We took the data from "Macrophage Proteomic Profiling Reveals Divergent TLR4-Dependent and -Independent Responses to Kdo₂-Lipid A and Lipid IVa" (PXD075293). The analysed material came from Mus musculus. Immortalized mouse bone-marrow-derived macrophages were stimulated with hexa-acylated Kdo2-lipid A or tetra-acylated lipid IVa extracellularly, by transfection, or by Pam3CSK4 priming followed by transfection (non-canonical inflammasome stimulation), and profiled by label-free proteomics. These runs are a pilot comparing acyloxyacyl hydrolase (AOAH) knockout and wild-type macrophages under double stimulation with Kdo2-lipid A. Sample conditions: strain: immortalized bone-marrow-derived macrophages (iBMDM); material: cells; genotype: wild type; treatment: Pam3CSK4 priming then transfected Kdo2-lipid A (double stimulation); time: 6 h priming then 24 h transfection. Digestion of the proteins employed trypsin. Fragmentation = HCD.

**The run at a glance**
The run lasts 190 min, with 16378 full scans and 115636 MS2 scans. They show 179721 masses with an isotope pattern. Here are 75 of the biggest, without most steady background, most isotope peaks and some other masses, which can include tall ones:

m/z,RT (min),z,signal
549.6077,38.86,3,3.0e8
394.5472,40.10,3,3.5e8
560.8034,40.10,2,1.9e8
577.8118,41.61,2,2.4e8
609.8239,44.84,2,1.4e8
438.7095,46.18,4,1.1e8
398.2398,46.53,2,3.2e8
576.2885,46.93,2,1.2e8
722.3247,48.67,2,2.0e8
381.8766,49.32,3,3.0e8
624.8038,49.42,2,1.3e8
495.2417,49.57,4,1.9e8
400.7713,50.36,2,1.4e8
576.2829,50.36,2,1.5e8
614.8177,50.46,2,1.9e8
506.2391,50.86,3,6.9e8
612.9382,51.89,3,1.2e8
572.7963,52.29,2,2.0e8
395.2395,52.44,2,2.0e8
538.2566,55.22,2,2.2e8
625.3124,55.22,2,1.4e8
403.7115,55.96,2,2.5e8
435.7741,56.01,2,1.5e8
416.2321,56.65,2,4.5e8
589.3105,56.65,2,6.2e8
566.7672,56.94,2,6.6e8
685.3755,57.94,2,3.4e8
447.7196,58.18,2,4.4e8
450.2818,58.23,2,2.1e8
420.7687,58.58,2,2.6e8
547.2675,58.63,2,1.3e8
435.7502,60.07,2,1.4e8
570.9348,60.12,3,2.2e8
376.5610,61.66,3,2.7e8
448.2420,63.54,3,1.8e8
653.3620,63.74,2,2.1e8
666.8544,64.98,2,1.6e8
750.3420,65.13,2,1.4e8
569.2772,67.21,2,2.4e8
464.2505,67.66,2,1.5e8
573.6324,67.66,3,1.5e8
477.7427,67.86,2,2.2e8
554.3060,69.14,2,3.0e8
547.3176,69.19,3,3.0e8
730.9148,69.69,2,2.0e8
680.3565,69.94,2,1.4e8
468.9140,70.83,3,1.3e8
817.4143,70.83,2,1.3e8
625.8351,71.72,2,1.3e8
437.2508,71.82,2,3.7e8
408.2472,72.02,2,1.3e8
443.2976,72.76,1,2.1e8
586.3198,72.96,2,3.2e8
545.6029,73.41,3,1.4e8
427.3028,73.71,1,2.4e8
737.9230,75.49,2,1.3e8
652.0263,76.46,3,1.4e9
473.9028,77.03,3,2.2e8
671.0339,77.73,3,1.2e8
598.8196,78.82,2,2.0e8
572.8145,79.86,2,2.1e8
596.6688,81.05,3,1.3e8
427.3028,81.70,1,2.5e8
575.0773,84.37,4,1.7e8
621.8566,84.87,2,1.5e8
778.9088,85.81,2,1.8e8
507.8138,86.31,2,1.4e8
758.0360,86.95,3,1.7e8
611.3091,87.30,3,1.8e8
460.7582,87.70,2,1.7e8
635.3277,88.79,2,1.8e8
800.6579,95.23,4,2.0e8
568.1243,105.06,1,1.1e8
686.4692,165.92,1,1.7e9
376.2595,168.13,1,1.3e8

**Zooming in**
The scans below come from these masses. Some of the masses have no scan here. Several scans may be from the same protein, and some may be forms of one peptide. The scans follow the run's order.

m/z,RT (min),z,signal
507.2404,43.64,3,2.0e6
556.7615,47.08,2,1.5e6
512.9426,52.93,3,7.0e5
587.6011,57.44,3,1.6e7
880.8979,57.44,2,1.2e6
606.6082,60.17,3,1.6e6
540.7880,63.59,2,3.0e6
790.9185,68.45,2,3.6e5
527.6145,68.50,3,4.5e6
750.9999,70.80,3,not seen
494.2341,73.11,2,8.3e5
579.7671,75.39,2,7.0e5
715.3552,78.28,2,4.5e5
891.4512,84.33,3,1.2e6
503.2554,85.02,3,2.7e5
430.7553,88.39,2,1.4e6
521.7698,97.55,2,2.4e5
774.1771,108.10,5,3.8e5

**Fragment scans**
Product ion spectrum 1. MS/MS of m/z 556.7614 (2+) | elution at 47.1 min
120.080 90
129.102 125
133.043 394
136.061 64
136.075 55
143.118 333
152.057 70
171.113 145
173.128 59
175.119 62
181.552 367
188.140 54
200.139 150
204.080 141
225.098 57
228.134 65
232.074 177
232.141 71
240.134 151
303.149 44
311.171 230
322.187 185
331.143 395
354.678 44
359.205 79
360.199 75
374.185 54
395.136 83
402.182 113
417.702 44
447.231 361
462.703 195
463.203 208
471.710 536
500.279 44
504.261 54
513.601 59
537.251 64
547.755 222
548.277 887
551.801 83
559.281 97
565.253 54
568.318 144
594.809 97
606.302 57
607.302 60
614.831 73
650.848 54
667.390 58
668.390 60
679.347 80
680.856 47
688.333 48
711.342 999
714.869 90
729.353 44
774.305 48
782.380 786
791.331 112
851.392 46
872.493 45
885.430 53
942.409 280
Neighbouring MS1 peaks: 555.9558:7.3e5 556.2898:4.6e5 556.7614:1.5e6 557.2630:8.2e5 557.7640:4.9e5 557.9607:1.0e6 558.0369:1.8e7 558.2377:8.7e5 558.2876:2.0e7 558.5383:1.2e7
Assignments:
| m/z | ion |
|---|---|
| 711.342 | y6 |
| 548.277 | y5 |
| 782.380 | y7 |
| 471.710 | y8++ |
| 331.143 | b3 |
| 133.043 | immonium C(cam) |
| 447.231 | y4 |
| 143.118 | a2 |
| 942.409 | y8 |
| 547.755 | precursor-H2O++ |
| 463.203 | y8-H2O++ M+1 |
| 462.703 | y8-H2O++ |
| 232.074 | internal C(cam)A |
| 171.113 | b2 |
| 204.080 | internal C(cam)A-CO |
| 402.182 | b4 |
| 395.136 | internal C(cam)AY |
| 360.199 | y3 |
| 232.141 | y2 |
| 175.119 | y1 |
| 136.075 | immonium Y |
| 374.185 | a4 |
| 303.149 | a3 |
Rank 1: GLC(cam)AYTSQGR, probability 99%

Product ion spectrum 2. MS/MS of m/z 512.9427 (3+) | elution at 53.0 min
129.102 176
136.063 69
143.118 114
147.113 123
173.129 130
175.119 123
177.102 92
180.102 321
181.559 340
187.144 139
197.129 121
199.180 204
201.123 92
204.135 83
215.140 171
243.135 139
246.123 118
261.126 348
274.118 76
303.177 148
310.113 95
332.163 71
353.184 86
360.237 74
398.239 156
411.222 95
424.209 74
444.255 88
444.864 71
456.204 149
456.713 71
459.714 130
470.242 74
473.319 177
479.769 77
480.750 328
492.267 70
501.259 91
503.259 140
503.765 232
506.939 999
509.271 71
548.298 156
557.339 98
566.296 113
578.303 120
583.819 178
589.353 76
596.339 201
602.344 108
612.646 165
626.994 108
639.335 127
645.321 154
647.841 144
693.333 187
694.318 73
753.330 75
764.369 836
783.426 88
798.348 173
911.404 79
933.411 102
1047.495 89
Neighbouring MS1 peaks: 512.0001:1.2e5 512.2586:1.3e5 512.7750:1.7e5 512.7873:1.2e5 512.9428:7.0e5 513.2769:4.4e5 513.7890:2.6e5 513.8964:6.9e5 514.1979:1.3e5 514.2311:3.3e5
Assignments:
| m/z | ion |
|---|---|
| 506.939 | precursor-H2O+++ |
| 583.819 | y10++ |
| 473.319 | y3 |
| 215.140 | a2 |
| 548.298 | y9++ |
| 647.841 | y11++ |
| 243.135 | b2 |
| 639.335 | y11-NH3++ |
| 175.119 | y1 |
| 933.411 | b9-H2O |
| 353.184 | b3-H2O |
| 479.769 | y8++ |
| 360.237 | y2 |
Rank 1: ELQAHGADELLK(cam)R, probability 75%; or none of these, probability 25%

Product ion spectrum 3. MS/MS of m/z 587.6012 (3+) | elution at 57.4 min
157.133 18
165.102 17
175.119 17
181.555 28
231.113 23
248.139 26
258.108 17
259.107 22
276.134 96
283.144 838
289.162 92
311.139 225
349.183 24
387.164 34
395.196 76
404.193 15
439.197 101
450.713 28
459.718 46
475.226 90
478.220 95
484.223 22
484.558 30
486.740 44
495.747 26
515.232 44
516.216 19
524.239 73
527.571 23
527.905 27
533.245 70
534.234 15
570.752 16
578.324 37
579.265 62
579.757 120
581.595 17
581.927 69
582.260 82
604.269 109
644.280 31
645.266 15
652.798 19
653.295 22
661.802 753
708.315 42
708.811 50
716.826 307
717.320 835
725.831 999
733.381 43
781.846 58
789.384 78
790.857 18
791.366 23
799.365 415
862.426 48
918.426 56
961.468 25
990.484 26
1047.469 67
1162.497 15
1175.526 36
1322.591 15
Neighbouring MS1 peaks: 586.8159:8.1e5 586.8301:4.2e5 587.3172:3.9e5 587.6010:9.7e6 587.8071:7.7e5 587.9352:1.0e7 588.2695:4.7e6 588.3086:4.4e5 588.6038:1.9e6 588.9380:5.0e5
Assignments:
| m/z | ion |
|---|---|
| 725.831 | y12++ |
| 283.144 | a2 |
| 717.320 | y12-NH3++ |
| 661.802 | y11++ |
| 799.365 | y13++ |
| 716.826 | y12-H2O++ |
| 311.139 | b2 |
| 579.757 | y10-NH3++ |
| 604.269 | y5 |
| 439.197 | b3 |
| 276.134 | internal FQ |
| 289.162 | y2 |
| 475.226 | y4 |
| 582.260 | precursor-NH3+++ M+1 |
| 789.384 | y7 |
| 395.196 | y7++ |
| 524.239 | y9++ |
| 533.245 | y13+++ |
| 581.927 | precursor-NH3+++ |
| 1047.469 | y9 |
| 579.265 | b9++ |
| 918.426 | y8 |
| 459.718 | y8++ |
| 515.232 | y9-H2O++ |
| 1175.526 | y10 |
| 484.558 | y12+++ M+1 |
| 450.713 | y8-H2O++ |
| 248.139 | internal FQ-CO |
| 484.223 | y12+++ |
| 653.295 | y11-NH3++ |
| 652.798 | y11-H2O++ |
| 790.857 | y13-NH3++ |
| 581.595 | precursor-H2O+++ |
| 175.119 | y1 |
| 258.108 | internal QE |
| 570.752 | b9-NH3++ |
| 1322.591 | y11 |
| 404.193 | internal QFQ |
Rank 1: YFQFQEEGKEGENR, probability 99%

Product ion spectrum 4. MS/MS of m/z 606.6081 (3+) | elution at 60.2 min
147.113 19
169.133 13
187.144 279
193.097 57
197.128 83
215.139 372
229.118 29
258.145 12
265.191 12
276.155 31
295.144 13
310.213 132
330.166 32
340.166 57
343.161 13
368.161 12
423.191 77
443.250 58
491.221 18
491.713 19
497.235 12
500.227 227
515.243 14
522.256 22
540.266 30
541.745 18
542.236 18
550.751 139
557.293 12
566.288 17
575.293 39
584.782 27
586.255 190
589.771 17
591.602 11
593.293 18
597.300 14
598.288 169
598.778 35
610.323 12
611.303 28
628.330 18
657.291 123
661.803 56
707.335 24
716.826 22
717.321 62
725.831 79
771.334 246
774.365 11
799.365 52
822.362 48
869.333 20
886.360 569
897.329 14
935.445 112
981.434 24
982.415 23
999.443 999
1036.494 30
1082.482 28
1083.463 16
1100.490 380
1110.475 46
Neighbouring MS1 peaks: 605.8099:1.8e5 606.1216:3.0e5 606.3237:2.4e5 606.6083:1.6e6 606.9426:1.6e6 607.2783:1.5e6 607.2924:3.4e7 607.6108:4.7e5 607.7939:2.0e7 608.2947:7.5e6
Assignments:
| m/z | ion |
|---|---|
| 586.255 | y5-H2O |
| 725.831 | y12++ |
| 717.321 | y12-NH3++ |
| 193.097 | a1 |
| 340.166 | a2 |
| 661.803 | y11++ |
| 799.365 | y13++ |
| 598.778 | b9-H2O++ |
| 716.826 | y12-H2O++ |
| 368.161 | b2 |
Rank 1: (cam)-YFQFQEEGKEGENR, probability 40%; or none of these, probability 60%

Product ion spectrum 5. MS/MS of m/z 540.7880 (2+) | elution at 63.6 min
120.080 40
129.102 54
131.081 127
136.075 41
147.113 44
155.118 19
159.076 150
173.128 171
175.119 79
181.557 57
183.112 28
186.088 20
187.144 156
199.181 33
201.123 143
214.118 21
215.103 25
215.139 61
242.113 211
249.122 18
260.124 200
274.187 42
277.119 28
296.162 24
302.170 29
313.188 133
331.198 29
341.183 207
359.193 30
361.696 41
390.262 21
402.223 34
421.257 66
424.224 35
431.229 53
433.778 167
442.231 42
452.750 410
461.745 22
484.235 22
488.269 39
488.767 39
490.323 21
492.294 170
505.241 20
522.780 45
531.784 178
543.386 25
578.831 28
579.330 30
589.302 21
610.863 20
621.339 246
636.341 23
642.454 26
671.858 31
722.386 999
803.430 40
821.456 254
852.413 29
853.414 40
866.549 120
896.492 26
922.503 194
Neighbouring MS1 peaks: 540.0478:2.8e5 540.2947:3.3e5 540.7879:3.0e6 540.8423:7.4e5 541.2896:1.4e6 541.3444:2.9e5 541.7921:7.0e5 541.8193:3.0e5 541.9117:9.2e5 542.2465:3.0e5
Assignments:
| m/z | ion |
|---|---|
| 722.386 | y6 |
| 452.750 | y8-H2O++ |
| 821.456 | y7 |
| 621.339 | y5 |
| 242.113 | b3-H2O |
| 341.183 | b4-H2O |
| 260.124 | b3 |
| 922.503 | y8 |
| 531.784 | precursor-H2O++ |
| 173.128 | internal TV-CO |
| 492.294 | y4 |
| 159.076 | b2 |
| 201.123 | internal TV |
| 131.081 | a2 |
| 175.119 | y1 |
| 421.257 | y3 |
| 274.187 | y2 |
| 442.231 | b5-H2O |
| 361.696 | y6++ |
| 120.080 | immonium F |
| 488.767 | y9-NH3++ |
| 488.269 | y9-H2O++ |
| 402.223 | y7-H2O++ |
| 359.193 | b4 |
| 302.170 | y5-H2O++ |
| 331.198 | a4 |
| 183.112 | internal TV-H2O |
Rank 1: SATVTEAFVR, probability 99%

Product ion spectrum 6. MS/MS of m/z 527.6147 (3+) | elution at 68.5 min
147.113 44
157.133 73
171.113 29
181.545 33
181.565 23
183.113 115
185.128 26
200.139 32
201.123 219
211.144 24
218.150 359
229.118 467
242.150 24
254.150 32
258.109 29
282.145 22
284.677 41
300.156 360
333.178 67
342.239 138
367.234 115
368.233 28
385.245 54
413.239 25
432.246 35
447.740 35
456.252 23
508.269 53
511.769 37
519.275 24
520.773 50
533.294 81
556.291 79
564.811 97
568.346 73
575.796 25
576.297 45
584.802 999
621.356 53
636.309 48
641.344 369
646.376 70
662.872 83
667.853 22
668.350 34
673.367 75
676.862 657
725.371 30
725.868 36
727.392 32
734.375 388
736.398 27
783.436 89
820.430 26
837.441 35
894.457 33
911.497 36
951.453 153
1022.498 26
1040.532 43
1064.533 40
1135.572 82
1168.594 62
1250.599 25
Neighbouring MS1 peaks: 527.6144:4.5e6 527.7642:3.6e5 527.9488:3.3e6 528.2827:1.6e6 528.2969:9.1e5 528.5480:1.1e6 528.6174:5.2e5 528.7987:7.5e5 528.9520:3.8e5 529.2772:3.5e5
Assignments:
| m/z | ion |
|---|---|
| 584.802 | y11++ |
| 676.862 | y13++ |
| 229.118 | b2 |
| 734.375 | y14++ |
| 641.344 | y12++ |
| 300.156 | b3 |
| 218.150 | y2 |
| 201.123 | a2 |
| 783.436 | y7 |
| 533.294 | y5 |
| 556.291 | y10++ |
| 157.133 | internal AL-CO |
| 646.376 | y6 |
| 333.178 | y3 |
| 1168.594 | y11 |
| 385.245 | a4 |
| 520.773 | y9++ |
| 147.113 | y1 |
| 1040.532 | y9 |
| 511.769 | y9-H2O++ |
| 725.868 | y14-NH3++ |
| 911.497 | y8 |
| 432.246 | y4 |
| 447.740 | y8-NH3++ |
| 668.350 | y13-NH3++ |
| 200.139 | y2-H2O |
| 725.371 | y14-H2O++ |
| 171.113 | internal LG |
| 258.109 | internal EQ |
| 185.128 | internal AL |
| 575.796 | y11-H2O++ |
| 413.239 | b4 |
| 242.150 | internal ALG |
| 456.252 | y8++ |
| 667.853 | y13-H2O++ |
| 282.145 | b3-H2O |
Rank 1: LDALGAEQHLTVDAK, probability 99%

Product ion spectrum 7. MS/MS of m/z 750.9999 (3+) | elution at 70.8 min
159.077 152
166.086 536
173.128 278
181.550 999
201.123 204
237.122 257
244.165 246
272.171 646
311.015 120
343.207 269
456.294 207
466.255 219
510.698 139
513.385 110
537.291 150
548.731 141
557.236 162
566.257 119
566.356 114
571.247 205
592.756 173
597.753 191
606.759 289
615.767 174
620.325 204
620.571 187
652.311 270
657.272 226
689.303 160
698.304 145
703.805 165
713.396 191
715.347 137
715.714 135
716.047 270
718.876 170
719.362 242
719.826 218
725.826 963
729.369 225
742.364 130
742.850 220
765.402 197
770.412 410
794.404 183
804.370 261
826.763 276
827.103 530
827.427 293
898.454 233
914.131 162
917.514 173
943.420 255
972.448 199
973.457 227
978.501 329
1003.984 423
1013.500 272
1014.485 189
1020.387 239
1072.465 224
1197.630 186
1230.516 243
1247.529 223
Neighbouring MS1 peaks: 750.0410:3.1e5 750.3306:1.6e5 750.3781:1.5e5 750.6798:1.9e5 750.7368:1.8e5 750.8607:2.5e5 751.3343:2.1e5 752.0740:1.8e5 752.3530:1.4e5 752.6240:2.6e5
Assignments:
| m/z | ion |
|---|---|
| 272.171 | y2 |
| 770.412 | y8 |
| 1013.500 | y10 |
| 343.207 | y3 |
| 456.294 | y4 |
| 713.396 | y7 |
Rank 1: (cam)-M(ox)DTDLETMDLDQGGEALAPR, probability 15%; or M(ox)DTDLE(cam)TMDLDQGGEALAPR, probability 5%; or M(ox)D(cam)TDLETMDLDQGGEALAPR, probability 5%; or none of these, probability 75%

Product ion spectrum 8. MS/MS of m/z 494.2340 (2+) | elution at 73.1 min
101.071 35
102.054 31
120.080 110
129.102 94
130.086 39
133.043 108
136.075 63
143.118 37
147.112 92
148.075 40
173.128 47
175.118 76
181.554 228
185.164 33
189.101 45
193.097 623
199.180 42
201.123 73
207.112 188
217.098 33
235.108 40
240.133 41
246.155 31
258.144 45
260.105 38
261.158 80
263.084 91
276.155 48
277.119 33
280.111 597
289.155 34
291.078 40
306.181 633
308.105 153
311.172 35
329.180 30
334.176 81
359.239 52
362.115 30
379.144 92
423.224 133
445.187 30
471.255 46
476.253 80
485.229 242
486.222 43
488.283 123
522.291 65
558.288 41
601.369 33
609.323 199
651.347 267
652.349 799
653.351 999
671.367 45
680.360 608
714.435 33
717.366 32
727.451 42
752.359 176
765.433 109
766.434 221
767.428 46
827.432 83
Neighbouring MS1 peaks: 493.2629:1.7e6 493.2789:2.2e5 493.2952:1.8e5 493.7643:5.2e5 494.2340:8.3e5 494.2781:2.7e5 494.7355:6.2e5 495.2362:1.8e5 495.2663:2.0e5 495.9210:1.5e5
Assignments:
| m/z | ion |
|---|---|
| 680.360 | y6 |
| 280.111 | a2 |
| 485.229 | precursor-H2O++ |
| 609.323 | y5 |
| 308.105 | b2 |
| 423.224 | y3 |
| 120.080 | immonium F |
| 133.043 | a1 |
| 129.102 | y1-H2O |
| 379.144 | b3 |
| 147.112 | y1 |
| 827.432 | y7 |
| 334.176 | internal SVF |
| 522.291 | y4 |
| 276.155 | y2 |
| 258.144 | y2-H2O |
| 130.086 | y1-NH3 |
| 102.054 | immonium E |
Rank 1: C(cam)FASVFEK, probability 99%

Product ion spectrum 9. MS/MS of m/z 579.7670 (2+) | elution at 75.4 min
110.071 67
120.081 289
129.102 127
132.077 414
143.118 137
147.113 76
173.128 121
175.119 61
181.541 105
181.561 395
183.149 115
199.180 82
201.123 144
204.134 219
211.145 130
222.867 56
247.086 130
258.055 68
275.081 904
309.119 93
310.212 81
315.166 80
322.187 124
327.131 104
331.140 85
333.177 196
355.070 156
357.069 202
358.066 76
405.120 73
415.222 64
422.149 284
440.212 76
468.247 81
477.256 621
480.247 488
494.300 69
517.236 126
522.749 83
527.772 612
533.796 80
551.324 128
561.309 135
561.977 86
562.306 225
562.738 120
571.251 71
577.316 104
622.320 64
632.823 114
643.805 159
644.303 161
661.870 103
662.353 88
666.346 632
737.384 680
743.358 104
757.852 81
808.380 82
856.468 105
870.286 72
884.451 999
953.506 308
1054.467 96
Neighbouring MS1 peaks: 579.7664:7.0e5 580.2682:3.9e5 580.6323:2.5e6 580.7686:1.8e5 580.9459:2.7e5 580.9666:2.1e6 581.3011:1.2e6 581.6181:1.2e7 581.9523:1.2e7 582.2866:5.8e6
Assignments:
| m/z | ion |
|---|---|
| 884.451 | y7 |
| 275.081 | b2 |
| 737.384 | y6 |
| 666.346 | y5 |
| 480.247 | y3 |
| 120.081 | immonium F |
| 422.149 | b3 |
| 333.177 | y2 |
| 247.086 | a2 |
| 129.102 | y1-H2O |
| 522.749 | y8++ |
| 315.166 | y2-H2O |
| 147.113 | y1 |
| 405.120 | b3-NH3 |
| 571.251 | precursor-NH3++ |
| 258.055 | b2-NH3 |
Rank 1: NC(cam)FASVFE(cam)K, probability 70%; or none of these, probability 30%

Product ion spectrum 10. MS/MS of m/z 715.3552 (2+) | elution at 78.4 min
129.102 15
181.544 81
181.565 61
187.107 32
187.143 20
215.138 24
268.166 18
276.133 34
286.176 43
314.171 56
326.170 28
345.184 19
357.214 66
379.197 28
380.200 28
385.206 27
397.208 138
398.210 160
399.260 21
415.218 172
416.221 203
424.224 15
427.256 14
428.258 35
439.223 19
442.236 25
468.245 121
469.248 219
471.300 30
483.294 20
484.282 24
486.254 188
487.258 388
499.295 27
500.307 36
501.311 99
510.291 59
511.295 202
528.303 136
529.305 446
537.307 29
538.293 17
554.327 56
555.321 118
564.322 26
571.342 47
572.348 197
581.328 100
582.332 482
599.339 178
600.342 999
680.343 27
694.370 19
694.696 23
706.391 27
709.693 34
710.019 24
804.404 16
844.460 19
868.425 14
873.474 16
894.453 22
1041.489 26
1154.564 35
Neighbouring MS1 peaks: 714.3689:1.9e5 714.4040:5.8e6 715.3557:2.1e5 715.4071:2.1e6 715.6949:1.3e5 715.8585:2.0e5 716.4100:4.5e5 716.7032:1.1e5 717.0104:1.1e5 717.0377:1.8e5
Assignments:
| m/z | ion |
|---|---|
| 1154.564 | b9 |
| 276.133 | b2 |
| 1041.489 | y8 |
| 894.453 | y7 |
| 439.223 | y3 |
| 538.293 | y4 |
| 129.102 | y1-H2O |
Rank 1: FQIM(ox)NEIVYEK, probability 90%

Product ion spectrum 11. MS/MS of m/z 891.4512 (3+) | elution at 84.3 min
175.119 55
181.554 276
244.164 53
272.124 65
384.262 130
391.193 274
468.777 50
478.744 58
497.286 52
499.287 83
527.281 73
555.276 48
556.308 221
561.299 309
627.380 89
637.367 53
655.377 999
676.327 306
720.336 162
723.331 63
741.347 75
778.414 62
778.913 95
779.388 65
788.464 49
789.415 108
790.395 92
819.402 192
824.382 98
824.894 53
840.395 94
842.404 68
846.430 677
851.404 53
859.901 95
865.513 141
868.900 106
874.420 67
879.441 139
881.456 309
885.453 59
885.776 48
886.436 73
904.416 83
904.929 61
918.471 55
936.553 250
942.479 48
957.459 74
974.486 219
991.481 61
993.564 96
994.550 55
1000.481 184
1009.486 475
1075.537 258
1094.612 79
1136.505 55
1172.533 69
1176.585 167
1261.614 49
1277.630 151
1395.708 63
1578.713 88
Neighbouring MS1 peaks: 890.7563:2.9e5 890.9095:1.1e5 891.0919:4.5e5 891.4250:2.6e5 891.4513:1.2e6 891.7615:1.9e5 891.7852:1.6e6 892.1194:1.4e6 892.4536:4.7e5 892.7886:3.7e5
Assignments: none made
Rank 1: no confident match

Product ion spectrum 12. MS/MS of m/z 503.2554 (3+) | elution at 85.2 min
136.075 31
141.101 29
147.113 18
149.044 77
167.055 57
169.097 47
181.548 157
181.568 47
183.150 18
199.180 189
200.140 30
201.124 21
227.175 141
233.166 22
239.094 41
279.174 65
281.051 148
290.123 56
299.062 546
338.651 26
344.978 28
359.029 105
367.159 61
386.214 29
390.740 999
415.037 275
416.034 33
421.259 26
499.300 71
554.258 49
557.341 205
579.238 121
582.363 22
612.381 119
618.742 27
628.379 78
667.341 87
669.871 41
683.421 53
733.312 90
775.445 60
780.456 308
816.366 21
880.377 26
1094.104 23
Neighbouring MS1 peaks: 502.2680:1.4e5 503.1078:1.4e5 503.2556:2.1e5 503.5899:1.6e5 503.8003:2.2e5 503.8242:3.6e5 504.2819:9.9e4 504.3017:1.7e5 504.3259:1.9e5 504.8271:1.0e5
Assignments:
| m/z | ion |
|---|---|
| 557.341 | y5 |
| 579.238 | b4 |
| 733.312 | b6 |
| 628.379 | y6 |
| 279.174 | y5++ |
| 367.159 | b6++ |
| 775.445 | y7 |
| 290.123 | b4++ |
| 338.651 | b5++ |
| 880.377 | b7 |
Rank 1: HFFM(ox)PGFAPLTAR, probability 75%; or none of these, probability 25%

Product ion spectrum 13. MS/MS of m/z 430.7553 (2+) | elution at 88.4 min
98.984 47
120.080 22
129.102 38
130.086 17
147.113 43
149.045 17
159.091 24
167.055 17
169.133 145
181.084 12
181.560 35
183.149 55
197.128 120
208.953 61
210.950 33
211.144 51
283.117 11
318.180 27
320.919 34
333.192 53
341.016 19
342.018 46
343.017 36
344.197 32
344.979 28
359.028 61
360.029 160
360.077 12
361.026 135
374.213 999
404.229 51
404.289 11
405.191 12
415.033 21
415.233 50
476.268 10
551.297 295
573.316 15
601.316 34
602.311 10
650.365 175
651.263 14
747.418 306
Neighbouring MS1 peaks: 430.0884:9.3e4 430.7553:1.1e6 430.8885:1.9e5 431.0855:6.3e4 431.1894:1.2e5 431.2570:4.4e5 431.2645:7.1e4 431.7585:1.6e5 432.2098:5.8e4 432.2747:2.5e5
Assignments:
| m/z | ion |
|---|---|
| 374.213 | y6++ |
| 747.418 | y6 |
| 551.297 | y4 |
| 650.365 | y5 |
| 169.133 | internal PV-CO |
| 197.128 | internal PV |
| 183.149 | a2 |
| 333.192 | y2 |
| 211.144 | b2 |
| 404.229 | y3 |
| 415.233 | internal PVFA |
| 147.113 | y1 |
| 129.102 | y1-H2O |
| 601.316 | internal PVFAW |
| 344.197 | internal PVF |
| 318.180 | internal VFA |
| 159.091 | immonium W |
| 120.080 | immonium F |
| 130.086 | y1-NH3 |
| 405.191 | internal FAW |
Rank 1: IPVFAWK, probability 99%

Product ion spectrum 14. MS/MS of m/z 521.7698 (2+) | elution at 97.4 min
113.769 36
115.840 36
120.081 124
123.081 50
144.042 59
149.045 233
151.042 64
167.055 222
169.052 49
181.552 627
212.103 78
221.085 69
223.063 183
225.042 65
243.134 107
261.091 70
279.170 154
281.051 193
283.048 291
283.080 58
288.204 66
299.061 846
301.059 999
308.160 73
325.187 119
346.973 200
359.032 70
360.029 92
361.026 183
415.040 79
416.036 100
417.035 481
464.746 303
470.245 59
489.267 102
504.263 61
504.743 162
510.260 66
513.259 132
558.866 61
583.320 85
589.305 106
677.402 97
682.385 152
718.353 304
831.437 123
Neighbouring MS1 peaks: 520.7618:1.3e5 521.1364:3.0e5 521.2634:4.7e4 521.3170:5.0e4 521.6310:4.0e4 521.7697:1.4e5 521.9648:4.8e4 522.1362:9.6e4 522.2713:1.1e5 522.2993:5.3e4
Assignments:
| m/z | ion |
|---|---|
| 718.353 | y5 |
| 464.746 | y7++ |
| 513.259 | precursor-NH3++ |
| 831.437 | y6 |
| 325.187 | b3 |
| 589.305 | y4 |
| 212.103 | b2 |
| 308.160 | b3-NH3 |
| 288.204 | y2 |
Rank 1: NPLEDWLR, probability 98%

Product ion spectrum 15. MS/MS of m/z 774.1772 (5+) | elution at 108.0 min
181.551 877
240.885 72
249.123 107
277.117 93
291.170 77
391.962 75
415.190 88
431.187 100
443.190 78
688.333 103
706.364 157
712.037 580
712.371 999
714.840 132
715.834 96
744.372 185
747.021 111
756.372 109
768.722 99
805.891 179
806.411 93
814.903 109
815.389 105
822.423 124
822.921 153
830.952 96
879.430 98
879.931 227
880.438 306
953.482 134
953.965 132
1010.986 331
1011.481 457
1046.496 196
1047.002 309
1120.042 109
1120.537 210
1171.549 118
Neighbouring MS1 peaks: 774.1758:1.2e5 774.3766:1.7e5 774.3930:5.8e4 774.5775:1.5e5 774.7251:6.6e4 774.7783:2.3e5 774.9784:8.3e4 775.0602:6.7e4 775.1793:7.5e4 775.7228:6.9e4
Assignments:
| m/z | ion |
|---|---|
| 1011.481 | y18++ M+1 |
| 1010.986 | y18++ |
| 1047.002 | y19++ M+1 |
| 880.438 | y16++ M+1 |
| 879.931 | y16++ |
| 1120.537 | y20++ M+1 |
| 1046.496 | y19++ |
| 744.372 | y13++ |
| 805.891 | b16-H2O++ |
| 822.921 | y15++ M+1 |
| 953.482 | y17++ |
| 714.840 | b14++ |
| 822.423 | y15++ |
| 747.021 | y20+++ |
| 1120.042 | y20++ |
| 814.903 | b16++ |
| 249.123 | a2 |
| 879.430 | b17-H2O++ |
| 277.117 | b2 |
Rank 1: FENAAAGNKPEAVEVTFADFDGVLYHISNPN(deam)GDKTK, probability 70%; or FENAAAGNKPEAVEVTFADFDGVLYHISN(deam)PNGDKTK, probability 10%; or none of these, probability 20%

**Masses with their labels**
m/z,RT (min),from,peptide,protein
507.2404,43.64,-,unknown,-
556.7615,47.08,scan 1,GLC(cam)AYTSQGR,Vars1
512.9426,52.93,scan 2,ELQAHGADELLK(cam)R (uncertain),"Arpc2, if the peptide is right"
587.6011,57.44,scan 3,YFQFQEEGKEGENR,Arpc2
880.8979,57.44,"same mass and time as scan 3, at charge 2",YFQFQEEGKEGENR,Arpc2
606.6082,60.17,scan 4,(cam)-YFQFQEEGKEGENR (only a guess),"Arpc2, if the peptide is right"
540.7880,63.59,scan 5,SATVTEAFVR,Vars1
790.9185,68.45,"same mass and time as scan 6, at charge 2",LDALGAEQHLTVDAK,Nudt5
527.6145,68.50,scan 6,LDALGAEQHLTVDAK,Nudt5
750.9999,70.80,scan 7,(cam)-M(ox)DTDLETMDLDQGGEALAPR (only a guess),"Snrnp200, if the peptide is right"
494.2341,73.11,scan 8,C(cam)FASVFEK,Arpc2
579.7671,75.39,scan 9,NC(cam)FASVFE(cam)K (uncertain),"Arpc2, if the peptide is right"
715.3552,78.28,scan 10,FQIM(ox)NEIVYEK,Snrnp200
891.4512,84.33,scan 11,unknown,-
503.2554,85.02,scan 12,HFFM(ox)PGFAPLTAR (uncertain),"Tubb3 (or a close relative), if the peptide is right"
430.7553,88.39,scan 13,IPVFAWK,Ahcy
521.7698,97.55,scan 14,NPLEDWLR,Vars1
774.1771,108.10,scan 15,FENAAAGNKPEAVEVTFADFDGVLYHISNPN(deam)GDKTK (uncertain),"Arpc2, if the peptide is right"

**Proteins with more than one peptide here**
- Scans 1, 5 and 14: 3 peptides of Valine--tRNA ligase (Vars1, Q9Z1Q9). These scans cover residues 140-147, 451-460 and 924-933 of its 1263 residues.
- Scans 3 and 8: 2 peptides of Actin-related protein 2/3 complex subunit 2 (Arpc2, Q9CVB6). These scans cover residues 120-141 of its 300 residues. Scans 2, 4, 9 and 15 may belong here too.